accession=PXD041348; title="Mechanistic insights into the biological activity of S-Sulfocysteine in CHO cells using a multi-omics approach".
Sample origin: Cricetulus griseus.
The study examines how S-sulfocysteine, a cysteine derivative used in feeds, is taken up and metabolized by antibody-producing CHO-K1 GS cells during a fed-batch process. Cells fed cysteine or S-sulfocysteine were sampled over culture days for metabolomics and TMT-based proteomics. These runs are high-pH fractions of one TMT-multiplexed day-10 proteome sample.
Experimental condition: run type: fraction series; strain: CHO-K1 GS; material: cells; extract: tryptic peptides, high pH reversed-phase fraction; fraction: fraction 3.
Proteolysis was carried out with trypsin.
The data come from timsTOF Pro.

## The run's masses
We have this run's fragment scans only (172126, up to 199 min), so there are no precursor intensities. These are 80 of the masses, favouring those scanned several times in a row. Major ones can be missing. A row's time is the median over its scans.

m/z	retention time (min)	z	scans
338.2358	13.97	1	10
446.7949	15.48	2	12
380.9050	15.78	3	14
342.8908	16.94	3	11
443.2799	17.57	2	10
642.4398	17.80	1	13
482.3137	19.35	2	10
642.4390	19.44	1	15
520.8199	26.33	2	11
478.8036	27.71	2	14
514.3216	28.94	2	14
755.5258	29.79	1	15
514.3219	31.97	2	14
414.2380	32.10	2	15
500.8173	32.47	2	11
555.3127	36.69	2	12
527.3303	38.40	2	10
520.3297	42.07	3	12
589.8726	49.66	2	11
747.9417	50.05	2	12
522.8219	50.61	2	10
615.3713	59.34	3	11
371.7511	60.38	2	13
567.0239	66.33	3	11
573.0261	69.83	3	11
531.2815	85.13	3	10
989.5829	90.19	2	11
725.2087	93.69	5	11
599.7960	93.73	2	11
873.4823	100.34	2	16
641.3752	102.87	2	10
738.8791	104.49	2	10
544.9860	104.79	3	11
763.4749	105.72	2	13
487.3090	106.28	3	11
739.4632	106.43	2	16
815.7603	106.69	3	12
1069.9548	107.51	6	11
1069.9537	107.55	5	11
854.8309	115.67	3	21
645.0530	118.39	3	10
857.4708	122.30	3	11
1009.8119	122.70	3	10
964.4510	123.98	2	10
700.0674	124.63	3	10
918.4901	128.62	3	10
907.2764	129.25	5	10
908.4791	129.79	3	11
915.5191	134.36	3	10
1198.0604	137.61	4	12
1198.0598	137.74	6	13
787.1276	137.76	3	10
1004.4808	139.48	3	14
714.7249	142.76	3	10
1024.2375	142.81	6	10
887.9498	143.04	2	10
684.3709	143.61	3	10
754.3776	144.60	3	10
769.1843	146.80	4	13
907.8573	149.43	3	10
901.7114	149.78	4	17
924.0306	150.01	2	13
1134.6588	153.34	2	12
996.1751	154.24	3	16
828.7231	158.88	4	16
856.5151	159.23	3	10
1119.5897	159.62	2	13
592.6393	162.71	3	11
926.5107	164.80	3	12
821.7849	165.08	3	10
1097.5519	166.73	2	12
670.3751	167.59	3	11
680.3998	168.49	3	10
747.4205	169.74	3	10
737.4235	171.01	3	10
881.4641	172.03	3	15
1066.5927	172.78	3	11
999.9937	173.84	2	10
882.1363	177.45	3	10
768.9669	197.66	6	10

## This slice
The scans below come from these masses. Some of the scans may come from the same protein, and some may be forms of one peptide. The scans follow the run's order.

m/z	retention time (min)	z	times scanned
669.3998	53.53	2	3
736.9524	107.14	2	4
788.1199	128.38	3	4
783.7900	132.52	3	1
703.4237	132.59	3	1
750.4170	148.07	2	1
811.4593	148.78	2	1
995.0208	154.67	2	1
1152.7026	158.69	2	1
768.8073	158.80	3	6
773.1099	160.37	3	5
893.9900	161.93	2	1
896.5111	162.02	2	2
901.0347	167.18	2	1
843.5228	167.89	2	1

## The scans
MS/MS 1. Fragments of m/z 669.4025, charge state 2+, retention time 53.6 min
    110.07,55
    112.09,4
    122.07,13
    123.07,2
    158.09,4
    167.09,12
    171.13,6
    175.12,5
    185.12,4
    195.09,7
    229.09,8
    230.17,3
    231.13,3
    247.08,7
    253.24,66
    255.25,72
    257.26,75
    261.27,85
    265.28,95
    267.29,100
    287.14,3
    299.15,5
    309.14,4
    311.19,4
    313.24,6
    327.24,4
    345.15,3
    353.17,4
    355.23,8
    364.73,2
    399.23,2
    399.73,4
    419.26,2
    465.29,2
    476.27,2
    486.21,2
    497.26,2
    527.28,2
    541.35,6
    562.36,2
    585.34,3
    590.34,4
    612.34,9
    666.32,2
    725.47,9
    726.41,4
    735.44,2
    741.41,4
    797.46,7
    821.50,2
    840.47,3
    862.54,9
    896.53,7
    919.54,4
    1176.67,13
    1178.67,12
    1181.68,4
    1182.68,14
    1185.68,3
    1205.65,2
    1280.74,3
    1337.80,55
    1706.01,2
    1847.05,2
Peptide: [+304.2071]-NGHLAVVAPR
Reliability: 90%
Not ruled out: none found
Source protein: Unconventional myosin-Ic (Myo1c, A0A8C2M4C8)
Marked peaks: imm. H = 110.07 | y1-NH3 = 158.09 | y1 = 175.12 | b5^2 = 399.23 | b1 = 419.26 | b2 = 476.27 | y5 = 541.35 | a3 = 585.34 | y7 = 725.47 | b4 = 726.41 | b5 = 797.46 | y8 = 862.54 | b6 = 896.53 | y9 = 919.54 | precursor = 1337.80

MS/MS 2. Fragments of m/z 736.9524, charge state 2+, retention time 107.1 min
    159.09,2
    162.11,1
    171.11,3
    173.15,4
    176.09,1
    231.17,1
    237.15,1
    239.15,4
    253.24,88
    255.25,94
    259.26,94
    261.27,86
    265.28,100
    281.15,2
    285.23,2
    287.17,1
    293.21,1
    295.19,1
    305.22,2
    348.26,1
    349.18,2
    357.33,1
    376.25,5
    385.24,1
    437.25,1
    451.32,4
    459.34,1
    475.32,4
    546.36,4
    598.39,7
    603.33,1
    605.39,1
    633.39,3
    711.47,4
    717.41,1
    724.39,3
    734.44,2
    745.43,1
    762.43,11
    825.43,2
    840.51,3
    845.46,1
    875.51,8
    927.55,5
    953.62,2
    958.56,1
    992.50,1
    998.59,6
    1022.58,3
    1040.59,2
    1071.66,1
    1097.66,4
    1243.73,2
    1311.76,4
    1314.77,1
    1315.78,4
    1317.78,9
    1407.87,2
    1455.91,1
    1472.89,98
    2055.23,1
Peptide: [+304.2071]-AVASEIFK[+304.2071]
Reliability: 90%
Not ruled out: none found
Source protein: Unconventional myosin-Ic (Myo1c, A0A8C2M4C8)
Marked peaks: cleaved tag = 305.22 | a1 = 348.26 | b1 = 376.25 | y1 = 451.32 | b2 = 475.32 | b3 = 546.36 | y2 = 598.39 | b4 = 633.39 | y3 = 711.47 | a5 = 734.44 | b5 = 762.43 | y4 = 840.51 | b6 = 875.51 | y5 = 927.55 | y6 = 998.59 | b7 = 1022.58 | y7 = 1097.66 | precursor = 1472.89

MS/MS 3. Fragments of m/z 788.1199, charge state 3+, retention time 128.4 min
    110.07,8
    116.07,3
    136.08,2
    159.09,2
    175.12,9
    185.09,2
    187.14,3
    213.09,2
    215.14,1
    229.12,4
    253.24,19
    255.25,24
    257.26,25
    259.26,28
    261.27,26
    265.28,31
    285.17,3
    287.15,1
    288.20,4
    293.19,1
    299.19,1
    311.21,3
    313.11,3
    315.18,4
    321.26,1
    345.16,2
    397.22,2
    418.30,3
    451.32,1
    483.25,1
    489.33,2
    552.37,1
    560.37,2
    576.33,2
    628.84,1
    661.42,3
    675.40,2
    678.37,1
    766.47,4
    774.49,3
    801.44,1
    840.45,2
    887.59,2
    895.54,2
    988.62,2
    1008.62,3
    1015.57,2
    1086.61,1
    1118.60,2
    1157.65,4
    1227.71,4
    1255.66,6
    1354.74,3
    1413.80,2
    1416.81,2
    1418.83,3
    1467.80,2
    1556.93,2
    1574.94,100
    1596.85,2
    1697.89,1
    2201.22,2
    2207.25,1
Peptide: [+304.2071]-GDVVLQSDHVIETLTK[+304.2071]
Reliability: 90%
Not ruled out: none found
Source protein: Unconventional myosin-Ic (Myo1c, A0A8C2M4C8)
Marked peaks: imm. H = 110.07 | y1 = 451.32 | y2 = 552.37 | b3 = 576.33 | b4 = 675.40 | b13-H2O^2 = 840.45 | y5 = 895.54 | y6 = 1008.62 | b8 = 1118.60 | y8-NH3 = 1227.71 | b9 = 1255.66 | b10 = 1354.74 | b11 = 1467.80 | b12 = 1596.85 | b13 = 1697.89
Looks chimeric with: [+304.2071]-IAATILTSPDLR (2+, m/z 787.97): y1 = 175.12 | y2 = 288.20 | b2 = 489.33 | b3 = 560.37 | b4 = 661.42 | y7 = 801.44 | b6 = 887.59 | y9 = 1015.57 | y10 = 1086.61 | y11 = 1157.65

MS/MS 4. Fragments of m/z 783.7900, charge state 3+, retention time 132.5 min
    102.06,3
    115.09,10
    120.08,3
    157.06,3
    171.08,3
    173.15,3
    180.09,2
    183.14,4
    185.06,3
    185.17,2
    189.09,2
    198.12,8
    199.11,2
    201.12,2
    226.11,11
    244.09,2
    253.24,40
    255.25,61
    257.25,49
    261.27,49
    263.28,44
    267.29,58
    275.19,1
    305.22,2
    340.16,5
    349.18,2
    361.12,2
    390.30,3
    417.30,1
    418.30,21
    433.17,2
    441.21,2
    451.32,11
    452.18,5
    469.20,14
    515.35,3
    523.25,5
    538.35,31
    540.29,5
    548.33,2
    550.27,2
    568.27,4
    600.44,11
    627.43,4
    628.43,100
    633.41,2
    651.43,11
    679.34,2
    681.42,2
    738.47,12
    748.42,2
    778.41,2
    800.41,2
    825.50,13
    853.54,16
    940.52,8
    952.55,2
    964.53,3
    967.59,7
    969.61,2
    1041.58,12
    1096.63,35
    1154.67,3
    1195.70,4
Peptide: [+304.2071]-LPLPQNEVITDSSLSK[+304.2071]
Reliability: 99%
Not ruled out: none found
Source protein: Echinoderm microtubule-associated protein-like 4 (Eml4, A0A8C2QCD9)
Marked peaks: imm. E = 102.06 | SL internal = 201.12 | NE internal = 244.09 | cleaved tag = 305.22 | PQN internal = 340.16 | a1 = 390.30 | b1 = 418.30 | y1 = 451.32 | PQNE internal = 469.20 | b2 = 515.35 | y2 = 538.35 | PQNEV internal = 568.27 | a3 = 600.44 | b3 = 628.43 | y3-H2O = 633.41 | y3 = 651.43 | PLPQNE internal = 679.34 | y4 = 738.47 | y5 = 825.50 | b5 = 853.54 | y6 = 940.52 | b6 = 967.59 | y7 = 1041.58 | b7 = 1096.63 | y8 = 1154.67 | b8 = 1195.70

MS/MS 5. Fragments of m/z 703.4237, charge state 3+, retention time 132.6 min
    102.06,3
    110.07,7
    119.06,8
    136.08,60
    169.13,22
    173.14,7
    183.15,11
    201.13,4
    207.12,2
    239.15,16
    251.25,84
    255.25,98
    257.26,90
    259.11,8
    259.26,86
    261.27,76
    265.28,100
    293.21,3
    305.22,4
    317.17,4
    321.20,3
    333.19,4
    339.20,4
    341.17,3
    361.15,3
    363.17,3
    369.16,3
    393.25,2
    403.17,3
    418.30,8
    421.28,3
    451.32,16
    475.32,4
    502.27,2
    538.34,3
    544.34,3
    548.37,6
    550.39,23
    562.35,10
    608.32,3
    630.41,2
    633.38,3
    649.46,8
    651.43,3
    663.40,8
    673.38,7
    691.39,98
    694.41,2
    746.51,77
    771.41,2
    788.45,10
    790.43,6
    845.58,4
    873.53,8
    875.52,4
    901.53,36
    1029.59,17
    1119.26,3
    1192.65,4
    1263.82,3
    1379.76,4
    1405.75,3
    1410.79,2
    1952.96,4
Peptide: [+304.2071]-LGSEPIQYAVPVVK[+304.2071]
Reliability: 99%
Not ruled out: none found
Source protein: Unconventional myosin-Ic (Myo1c, A0A8C2M4C8)
Marked peaks: imm. Y = 136.08 | cleaved tag = 305.22 | PIQ internal = 339.20 | QYA internal = 363.17 | b1 = 418.30 | y1 = 451.32 | b2 = 475.32 | b3-H2O = 544.34 | y2 = 550.39 | b3 = 562.35 | y3 = 649.46 | a4 = 663.40 | b4-H2O = 673.38 | b4 = 691.39 | y4 = 746.51 | b5 = 788.45 | y5 = 845.58 | b6 = 901.53 | b7 = 1029.59 | b8 = 1192.65

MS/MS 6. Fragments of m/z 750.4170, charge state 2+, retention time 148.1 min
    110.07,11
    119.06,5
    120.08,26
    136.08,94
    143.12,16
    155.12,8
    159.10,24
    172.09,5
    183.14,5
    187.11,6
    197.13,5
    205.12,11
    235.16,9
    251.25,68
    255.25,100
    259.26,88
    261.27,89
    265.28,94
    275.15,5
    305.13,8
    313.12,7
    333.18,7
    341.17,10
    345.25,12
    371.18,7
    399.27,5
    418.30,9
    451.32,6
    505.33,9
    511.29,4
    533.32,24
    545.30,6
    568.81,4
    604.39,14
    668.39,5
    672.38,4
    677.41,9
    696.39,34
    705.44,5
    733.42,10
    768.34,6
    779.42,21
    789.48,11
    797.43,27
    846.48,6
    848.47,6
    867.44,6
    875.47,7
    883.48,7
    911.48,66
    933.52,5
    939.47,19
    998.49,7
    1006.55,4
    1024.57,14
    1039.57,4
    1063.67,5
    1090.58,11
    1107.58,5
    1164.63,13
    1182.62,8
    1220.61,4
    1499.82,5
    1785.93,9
Peptide: [+304.2071]-IDYTNLTGISV
Reliability: 99%
Not ruled out: none found
Source protein: Unconventional myosin-Ic (Myo1c, A0A8C2M4C8)
Marked peaks: imm. Y = 136.08 | y2 = 205.12 | b1 = 418.30 | a2 = 505.33 | b2 = 533.32 | a3 = 668.39 | b3 = 696.39 | b4-H2O = 779.42 | b4 = 797.43 | a5 = 883.48 | b5 = 911.48 | b6-H2O = 1006.55 | b6 = 1024.57 | b8-H2O = 1164.63 | b8 = 1182.62 | precursor = 1499.82

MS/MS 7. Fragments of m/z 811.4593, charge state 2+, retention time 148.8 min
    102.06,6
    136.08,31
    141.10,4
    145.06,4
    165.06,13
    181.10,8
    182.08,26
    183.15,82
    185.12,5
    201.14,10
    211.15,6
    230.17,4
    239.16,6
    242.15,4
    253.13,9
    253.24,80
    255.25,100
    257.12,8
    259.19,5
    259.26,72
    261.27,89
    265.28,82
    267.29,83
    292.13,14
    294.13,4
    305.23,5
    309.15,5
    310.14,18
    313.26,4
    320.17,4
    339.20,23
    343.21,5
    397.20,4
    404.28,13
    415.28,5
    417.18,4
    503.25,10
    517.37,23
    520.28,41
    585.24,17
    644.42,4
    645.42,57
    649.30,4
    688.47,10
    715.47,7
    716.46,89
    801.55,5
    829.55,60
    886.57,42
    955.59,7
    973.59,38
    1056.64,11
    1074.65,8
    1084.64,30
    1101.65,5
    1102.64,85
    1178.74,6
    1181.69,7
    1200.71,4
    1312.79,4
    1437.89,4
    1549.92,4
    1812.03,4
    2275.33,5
Peptide: [+304.2071]-VLQALGSEPIQY
Reliability: 99%
Not ruled out: none found
Source protein: Unconventional myosin-Ic (Myo1c, A0A8C2M4C8)
Marked peaks: imm. E = 102.06 | imm. Y = 136.08 | GS internal = 145.06 | y1 = 182.08 | PI-CO internal = 183.15 | PI internal = 211.15 | LQ internal = 242.15 | y2-H2O = 292.13 | y2 = 310.14 | PIQ internal = 339.20 | b1 = 404.28 | y4-NH3 = 503.25 | b2 = 517.37 | y4 = 520.28 | b3 = 645.42 | a4 = 688.47 | b4 = 716.46 | a5 = 801.55 | b5 = 829.55 | b6 = 886.57 | b7-H2O = 955.59 | b7 = 973.59 | a8 = 1074.65 | b8-H2O = 1084.64 | b8 = 1102.64 | b9-H2O = 1181.69 | b10 = 1312.79

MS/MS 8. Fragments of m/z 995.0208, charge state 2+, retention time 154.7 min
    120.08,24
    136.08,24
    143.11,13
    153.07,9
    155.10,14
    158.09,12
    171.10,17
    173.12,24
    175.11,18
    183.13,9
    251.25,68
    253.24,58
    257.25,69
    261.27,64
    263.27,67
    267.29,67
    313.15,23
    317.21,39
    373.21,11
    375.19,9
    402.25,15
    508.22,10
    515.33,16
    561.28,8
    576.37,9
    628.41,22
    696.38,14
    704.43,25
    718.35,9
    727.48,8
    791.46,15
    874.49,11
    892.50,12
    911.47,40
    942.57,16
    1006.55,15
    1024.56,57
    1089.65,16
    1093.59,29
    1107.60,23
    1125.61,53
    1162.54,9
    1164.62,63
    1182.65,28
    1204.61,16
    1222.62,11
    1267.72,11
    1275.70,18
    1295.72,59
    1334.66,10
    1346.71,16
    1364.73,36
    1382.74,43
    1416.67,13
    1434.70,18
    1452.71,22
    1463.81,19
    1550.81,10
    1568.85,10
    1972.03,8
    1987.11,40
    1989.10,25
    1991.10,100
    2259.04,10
Relative to scan 6, the neutral mass is about 489.21 Da heavier. Shared peaks include scan 6's b3, b5, b6 and b8.
Peptide: [+304.2071]-IDYTNLTGISVSSLSD
Reliability: 99%
Not ruled out: none found
Source protein: Unconventional myosin-Ic (Myo1c, A0A8C2M4C8)
Marked peaks: imm. Y = 136.08 | y5 = 508.22 | b3 = 696.38 | b5 = 911.47 | b6-H2O = 1006.55 | b6 = 1024.56 | b7-H2O = 1107.60 | b7 = 1125.61 | b8-H2O = 1164.62 | b8 = 1182.65 | a9 = 1267.72 | b9 = 1295.72 | b10-H2O = 1364.73 | b10 = 1382.74 | b11-H2O = 1463.81 | b12-H2O = 1550.81 | b12 = 1568.85

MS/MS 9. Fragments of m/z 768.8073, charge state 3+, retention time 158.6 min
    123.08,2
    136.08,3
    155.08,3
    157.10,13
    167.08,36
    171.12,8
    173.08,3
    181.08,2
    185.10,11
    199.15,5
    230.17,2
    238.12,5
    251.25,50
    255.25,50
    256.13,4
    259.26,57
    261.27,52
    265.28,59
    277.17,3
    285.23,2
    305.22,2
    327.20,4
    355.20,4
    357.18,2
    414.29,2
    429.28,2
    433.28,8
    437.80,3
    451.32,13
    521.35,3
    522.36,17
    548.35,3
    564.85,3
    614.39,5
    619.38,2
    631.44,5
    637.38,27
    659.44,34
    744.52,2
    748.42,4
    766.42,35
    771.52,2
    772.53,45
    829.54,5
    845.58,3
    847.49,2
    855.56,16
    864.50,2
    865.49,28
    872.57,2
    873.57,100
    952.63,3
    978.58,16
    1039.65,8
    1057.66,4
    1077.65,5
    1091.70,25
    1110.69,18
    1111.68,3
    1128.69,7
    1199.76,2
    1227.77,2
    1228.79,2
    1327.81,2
Peptide: [+304.2071]-QLLLTPSAVVIVEDAK[+304.2071]
Reliability: 99%
Not ruled out: none found
Source protein: Unconventional myosin-Ic (Myo1c, A0A8C2M4C8)
Marked peaks: PSA-H2O internal = 238.12 | PSA internal = 256.13 | PSAV internal = 355.20 | b1 = 433.28 | y1 = 451.32 | y2 = 522.36 | a3 = 631.44 | y3 = 637.38 | b3 = 659.44 | y4-H2O = 748.42 | y4 = 766.42 | b4 = 772.53 | a5 = 845.58 | y5-H2O = 847.49 | b5-H2O = 855.56 | y5 = 865.49 | b5 = 873.57 | y6 = 978.58 | b7-H2O = 1039.65 | b7 = 1057.66 | y7 = 1077.65 | b8 = 1128.69 | b9 = 1227.77

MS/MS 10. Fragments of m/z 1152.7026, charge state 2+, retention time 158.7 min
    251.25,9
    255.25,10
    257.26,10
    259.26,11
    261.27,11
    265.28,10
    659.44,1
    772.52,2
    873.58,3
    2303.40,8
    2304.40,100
The same neutral mass as scan 9, in a different charge state and at about the same time. The peaks in common include that scan's b3, b4 and b5.
Peptide: [+304.2071]-QLLLTPSAVVIVEDAK[+304.2071]
Reliability: 60%
Not ruled out: none found
Source protein: Unconventional myosin-Ic (Myo1c, A0A8C2M4C8), if the peptide is right
Marked peaks: b3 = 659.44 | b4 = 772.52 | b5 = 873.58 | precursor = 2304.40

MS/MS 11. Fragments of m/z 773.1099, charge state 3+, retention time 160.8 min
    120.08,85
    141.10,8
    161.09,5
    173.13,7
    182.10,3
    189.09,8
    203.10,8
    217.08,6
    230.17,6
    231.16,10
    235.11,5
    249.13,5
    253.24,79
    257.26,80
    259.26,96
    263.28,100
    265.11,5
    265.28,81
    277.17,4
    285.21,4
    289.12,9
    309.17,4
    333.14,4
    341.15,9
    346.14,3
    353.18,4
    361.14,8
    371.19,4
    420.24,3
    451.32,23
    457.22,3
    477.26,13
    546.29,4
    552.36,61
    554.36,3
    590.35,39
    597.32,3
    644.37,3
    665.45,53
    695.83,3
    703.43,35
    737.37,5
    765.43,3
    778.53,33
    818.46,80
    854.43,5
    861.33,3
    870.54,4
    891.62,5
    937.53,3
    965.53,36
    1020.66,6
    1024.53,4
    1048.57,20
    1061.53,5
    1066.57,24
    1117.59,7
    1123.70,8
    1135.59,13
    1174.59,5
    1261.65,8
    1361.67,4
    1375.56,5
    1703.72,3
Peptide: [+304.2071]-DGIIDFTSGSELLITK[+304.2071]
Reliability: 99%
Not ruled out: none found
Source protein: Unconventional myosin-Ic (Myo1c, A0A8C2M4C8)
Marked peaks: imm. F = 120.08 | b1 = 420.24 | y1 = 451.32 | b2 = 477.26 | y2 = 552.36 | b3 = 590.35 | y3 = 665.45 | b4 = 703.43 | y4 = 778.53 | b5 = 818.46 | y5 = 891.62 | a6 = 937.53 | b6 = 965.53 | y6 = 1020.66 | b7-H2O = 1048.57 | b7 = 1066.57 | b8-H2O = 1135.59

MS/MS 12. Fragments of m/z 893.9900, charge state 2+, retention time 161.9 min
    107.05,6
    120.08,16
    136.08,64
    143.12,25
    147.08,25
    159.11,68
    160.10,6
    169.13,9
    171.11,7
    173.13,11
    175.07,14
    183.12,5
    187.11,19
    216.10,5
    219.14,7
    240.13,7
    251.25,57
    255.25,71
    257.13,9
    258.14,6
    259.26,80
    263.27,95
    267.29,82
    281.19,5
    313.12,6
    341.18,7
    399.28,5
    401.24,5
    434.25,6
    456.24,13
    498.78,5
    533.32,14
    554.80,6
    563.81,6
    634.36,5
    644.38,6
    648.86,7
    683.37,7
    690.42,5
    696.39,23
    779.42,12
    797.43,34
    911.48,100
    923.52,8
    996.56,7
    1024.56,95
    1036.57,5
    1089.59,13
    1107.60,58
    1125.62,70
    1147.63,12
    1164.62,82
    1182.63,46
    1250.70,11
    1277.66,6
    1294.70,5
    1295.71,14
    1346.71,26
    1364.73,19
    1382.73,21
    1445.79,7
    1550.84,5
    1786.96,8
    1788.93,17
Relative to scan 8, this peptide measures about 202.06 Da lighter. Shared peaks include scan 8's b3, b5, b6, b7, b8 and b9.
Peptide: [+304.2071]-IDYTNLTGISVSSL
Reliability: 99%
Not ruled out: none found
Source protein: Unconventional myosin-Ic (Myo1c, A0A8C2M4C8)
Marked peaks: imm. Y = 136.08 | SS-CO internal = 147.08 | SV-CO internal = 159.11 | SS internal = 175.07 | SV internal = 187.11 | y2 = 219.14 | GIS-H2O internal = 240.13 | GIS internal = 258.14 | b2 = 533.32 | b3 = 696.39 | b4-H2O = 779.42 | b4 = 797.43 | b5 = 911.48 | a6 = 996.56 | b6 = 1024.56 | b7-H2O = 1107.60 | b7 = 1125.62 | b8-H2O = 1164.62 | b8 = 1182.63 | b9 = 1295.71 | b10-H2O = 1364.73 | b12-H2O = 1550.84 | precursor = 1786.96

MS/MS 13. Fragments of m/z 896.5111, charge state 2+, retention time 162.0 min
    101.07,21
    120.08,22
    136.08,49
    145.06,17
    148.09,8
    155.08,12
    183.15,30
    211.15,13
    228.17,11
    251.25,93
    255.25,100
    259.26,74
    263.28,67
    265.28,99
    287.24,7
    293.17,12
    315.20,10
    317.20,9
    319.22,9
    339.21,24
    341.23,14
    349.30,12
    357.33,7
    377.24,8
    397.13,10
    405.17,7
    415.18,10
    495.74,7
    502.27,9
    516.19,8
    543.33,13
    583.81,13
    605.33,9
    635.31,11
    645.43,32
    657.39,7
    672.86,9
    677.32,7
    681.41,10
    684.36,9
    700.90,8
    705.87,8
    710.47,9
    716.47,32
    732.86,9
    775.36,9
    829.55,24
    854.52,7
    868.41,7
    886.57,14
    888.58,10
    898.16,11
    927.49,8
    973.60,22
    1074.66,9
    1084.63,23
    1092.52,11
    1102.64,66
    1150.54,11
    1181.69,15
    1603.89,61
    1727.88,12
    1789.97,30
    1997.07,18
Relative to scan 7, this peptide measures about 170.10 Da heavier. Recurring here: scan 7's b3, b4, b5, b6, b7 and b8.
Peptide: [+304.2071]-VLQALGSEPIQYAV
Reliability: 99%
Not ruled out: none found
Source protein: Unconventional myosin-Ic (Myo1c, A0A8C2M4C8)
Marked peaks: imm. Y = 136.08 | PIQ internal = 339.21 | PIQY internal = 502.27 | b3 = 645.43 | b4 = 716.47 | b5 = 829.55 | b6 = 886.57 | b7 = 973.60 | b8-H2O = 1084.63 | b8 = 1102.64 | b9-H2O = 1181.69 | b12 = 1603.89

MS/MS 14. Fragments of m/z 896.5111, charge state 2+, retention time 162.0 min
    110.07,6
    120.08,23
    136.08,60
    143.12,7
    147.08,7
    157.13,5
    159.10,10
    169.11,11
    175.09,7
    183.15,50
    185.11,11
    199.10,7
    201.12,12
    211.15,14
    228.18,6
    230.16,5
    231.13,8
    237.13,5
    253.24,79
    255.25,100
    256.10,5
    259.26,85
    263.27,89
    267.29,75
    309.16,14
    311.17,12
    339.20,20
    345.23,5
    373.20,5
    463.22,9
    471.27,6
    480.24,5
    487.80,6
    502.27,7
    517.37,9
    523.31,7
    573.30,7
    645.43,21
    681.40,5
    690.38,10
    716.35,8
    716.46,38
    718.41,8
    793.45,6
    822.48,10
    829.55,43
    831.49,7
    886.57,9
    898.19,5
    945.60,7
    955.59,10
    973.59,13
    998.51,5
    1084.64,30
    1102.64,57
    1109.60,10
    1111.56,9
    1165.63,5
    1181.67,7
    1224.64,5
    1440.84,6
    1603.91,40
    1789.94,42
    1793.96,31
The same precursor as scan 13 and at about the same time. The peaks in common include scan 13's b3, b4, b5, b6, b7, b8 and b12.
Peptide: [+304.2071]-VLQALGSEPIQYAV
Reliability: 99%
Not ruled out: none found
Source protein: Unconventional myosin-Ic (Myo1c, A0A8C2M4C8)
Marked peaks: imm. Y = 136.08 | y4-NH3 = 463.22 | y4 = 480.24 | b2 = 517.37 | PIQYA internal = 573.30 | b3 = 645.43 | y6 = 690.38 | b4 = 716.46 | b5 = 829.55 | b6 = 886.57 | a7 = 945.60 | b7-H2O = 955.59 | b7 = 973.59 | b8-H2O = 1084.64 | b8 = 1102.64 | b9-H2O = 1181.67 | b11 = 1440.84 | b12 = 1603.91

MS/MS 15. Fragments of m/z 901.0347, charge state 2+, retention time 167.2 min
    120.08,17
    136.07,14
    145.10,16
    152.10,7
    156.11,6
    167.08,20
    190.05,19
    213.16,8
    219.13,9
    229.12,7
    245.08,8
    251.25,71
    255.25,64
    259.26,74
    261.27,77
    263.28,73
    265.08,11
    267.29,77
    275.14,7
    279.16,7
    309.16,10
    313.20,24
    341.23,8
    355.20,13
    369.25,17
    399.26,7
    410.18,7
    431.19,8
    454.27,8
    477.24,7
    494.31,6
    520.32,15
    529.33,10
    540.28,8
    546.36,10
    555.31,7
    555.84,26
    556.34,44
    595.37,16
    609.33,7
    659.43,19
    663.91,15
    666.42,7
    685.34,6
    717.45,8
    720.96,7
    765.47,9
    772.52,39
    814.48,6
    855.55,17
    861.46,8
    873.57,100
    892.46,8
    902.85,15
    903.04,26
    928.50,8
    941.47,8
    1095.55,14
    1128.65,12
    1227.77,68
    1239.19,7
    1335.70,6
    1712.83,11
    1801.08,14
Relative to scan 9, this peptide measures about 503.35 Da lighter. Shared peaks include scan 9's b3, b4, b5 and b9.
Peptide: [+304.2071]-QLLLTPSAVVIVED
Reliability: 55%
Not ruled out: none found
Source protein: Unconventional myosin-Ic (Myo1c, A0A8C2M4C8), if the peptide is right
Marked peaks: y2-H2O = 245.08 | PSAV internal = 355.20 | PSAVV internal = 454.27 | b2-NH3 = 529.33 | b2 = 546.36 | b3 = 659.43 | b4 = 772.52 | b5-H2O = 855.55 | b5 = 873.57 | y9 = 928.50 | b9 = 1227.77

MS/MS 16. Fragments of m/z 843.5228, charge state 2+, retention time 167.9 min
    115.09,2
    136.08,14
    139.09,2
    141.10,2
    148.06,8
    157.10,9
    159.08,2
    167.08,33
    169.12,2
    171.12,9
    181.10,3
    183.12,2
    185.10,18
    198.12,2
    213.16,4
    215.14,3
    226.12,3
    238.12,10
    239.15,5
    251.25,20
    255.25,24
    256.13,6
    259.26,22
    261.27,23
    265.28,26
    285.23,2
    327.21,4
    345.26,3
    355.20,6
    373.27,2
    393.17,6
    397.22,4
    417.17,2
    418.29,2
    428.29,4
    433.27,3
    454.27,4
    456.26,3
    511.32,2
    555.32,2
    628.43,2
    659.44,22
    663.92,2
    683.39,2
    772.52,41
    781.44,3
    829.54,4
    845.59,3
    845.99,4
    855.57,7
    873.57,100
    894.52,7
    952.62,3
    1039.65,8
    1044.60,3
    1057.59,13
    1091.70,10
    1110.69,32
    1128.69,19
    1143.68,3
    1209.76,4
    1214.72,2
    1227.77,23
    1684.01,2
Compared with scan 9, this peptide measures about 618.37 Da lighter. The peaks in common include scan 9's b1, b3, b4, b5, b8 and b9.
Peptide: [+304.2071]-QLLLTPSAVVIVE
Reliability: 99%
Not ruled out: none found
Source protein: Unconventional myosin-Ic (Myo1c, A0A8C2M4C8)
Marked peaks: y1 = 148.06 | VI internal = 213.16 | LT internal = 215.14 | PSA-H2O internal = 238.12 | PSA internal = 256.13 | b1 = 433.27 | PSAVV internal = 454.27 | b3 = 659.44 | b4 = 772.52 | b5-H2O = 855.57 | b5 = 873.57 | b6-H2O = 952.62 | b7-H2O = 1039.65 | b8-H2O = 1110.69 | b8 = 1128.69 | b9-H2O = 1209.76 | b9 = 1227.77

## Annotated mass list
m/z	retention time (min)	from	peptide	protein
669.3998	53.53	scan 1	[+304.2071]-NGHLAVVAPR	Myo1c
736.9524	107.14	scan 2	[+304.2071]-AVASEIFK[+304.2071]	Myo1c
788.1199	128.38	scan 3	[+304.2071]-GDVVLQSDHVIETLTK[+304.2071]	Myo1c
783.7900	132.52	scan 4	[+304.2071]-LPLPQNEVITDSSLSK[+304.2071]	Eml4
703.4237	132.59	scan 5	[+304.2071]-LGSEPIQYAVPVVK[+304.2071]	Myo1c
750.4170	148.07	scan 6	[+304.2071]-IDYTNLTGISV	Myo1c
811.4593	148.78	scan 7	[+304.2071]-VLQALGSEPIQY	Myo1c
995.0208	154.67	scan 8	[+304.2071]-IDYTNLTGISVSSLSD	Myo1c
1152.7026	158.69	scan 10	[+304.2071]-QLLLTPSAVVIVEDAK[+304.2071] (uncertain)	Myo1c, if the peptide is right
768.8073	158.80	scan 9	[+304.2071]-QLLLTPSAVVIVEDAK[+304.2071]	Myo1c
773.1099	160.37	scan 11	[+304.2071]-DGIIDFTSGSELLITK[+304.2071]	Myo1c
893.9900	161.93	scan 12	[+304.2071]-IDYTNLTGISVSSL	Myo1c
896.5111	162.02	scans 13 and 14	[+304.2071]-VLQALGSEPIQYAV	Myo1c
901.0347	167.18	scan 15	[+304.2071]-QLLLTPSAVVIVED (uncertain)	Myo1c, if the peptide is right
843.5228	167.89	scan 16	[+304.2071]-QLLLTPSAVVIVE	Myo1c

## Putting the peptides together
- Scans 1, 2, 3, 5, 6, 7, 8, 9, 11, 12, 13, 14 and 16: 12 peptides of Unconventional myosin-Ic (Myo1c, A0A8C2M4C8). These scans cover residues 875-882, 910-927, 939-954, 959-974, 990-1005, 1032-1047 and 1050-1059 of its 1063 residues. Scans 10 and 15 may belong here too.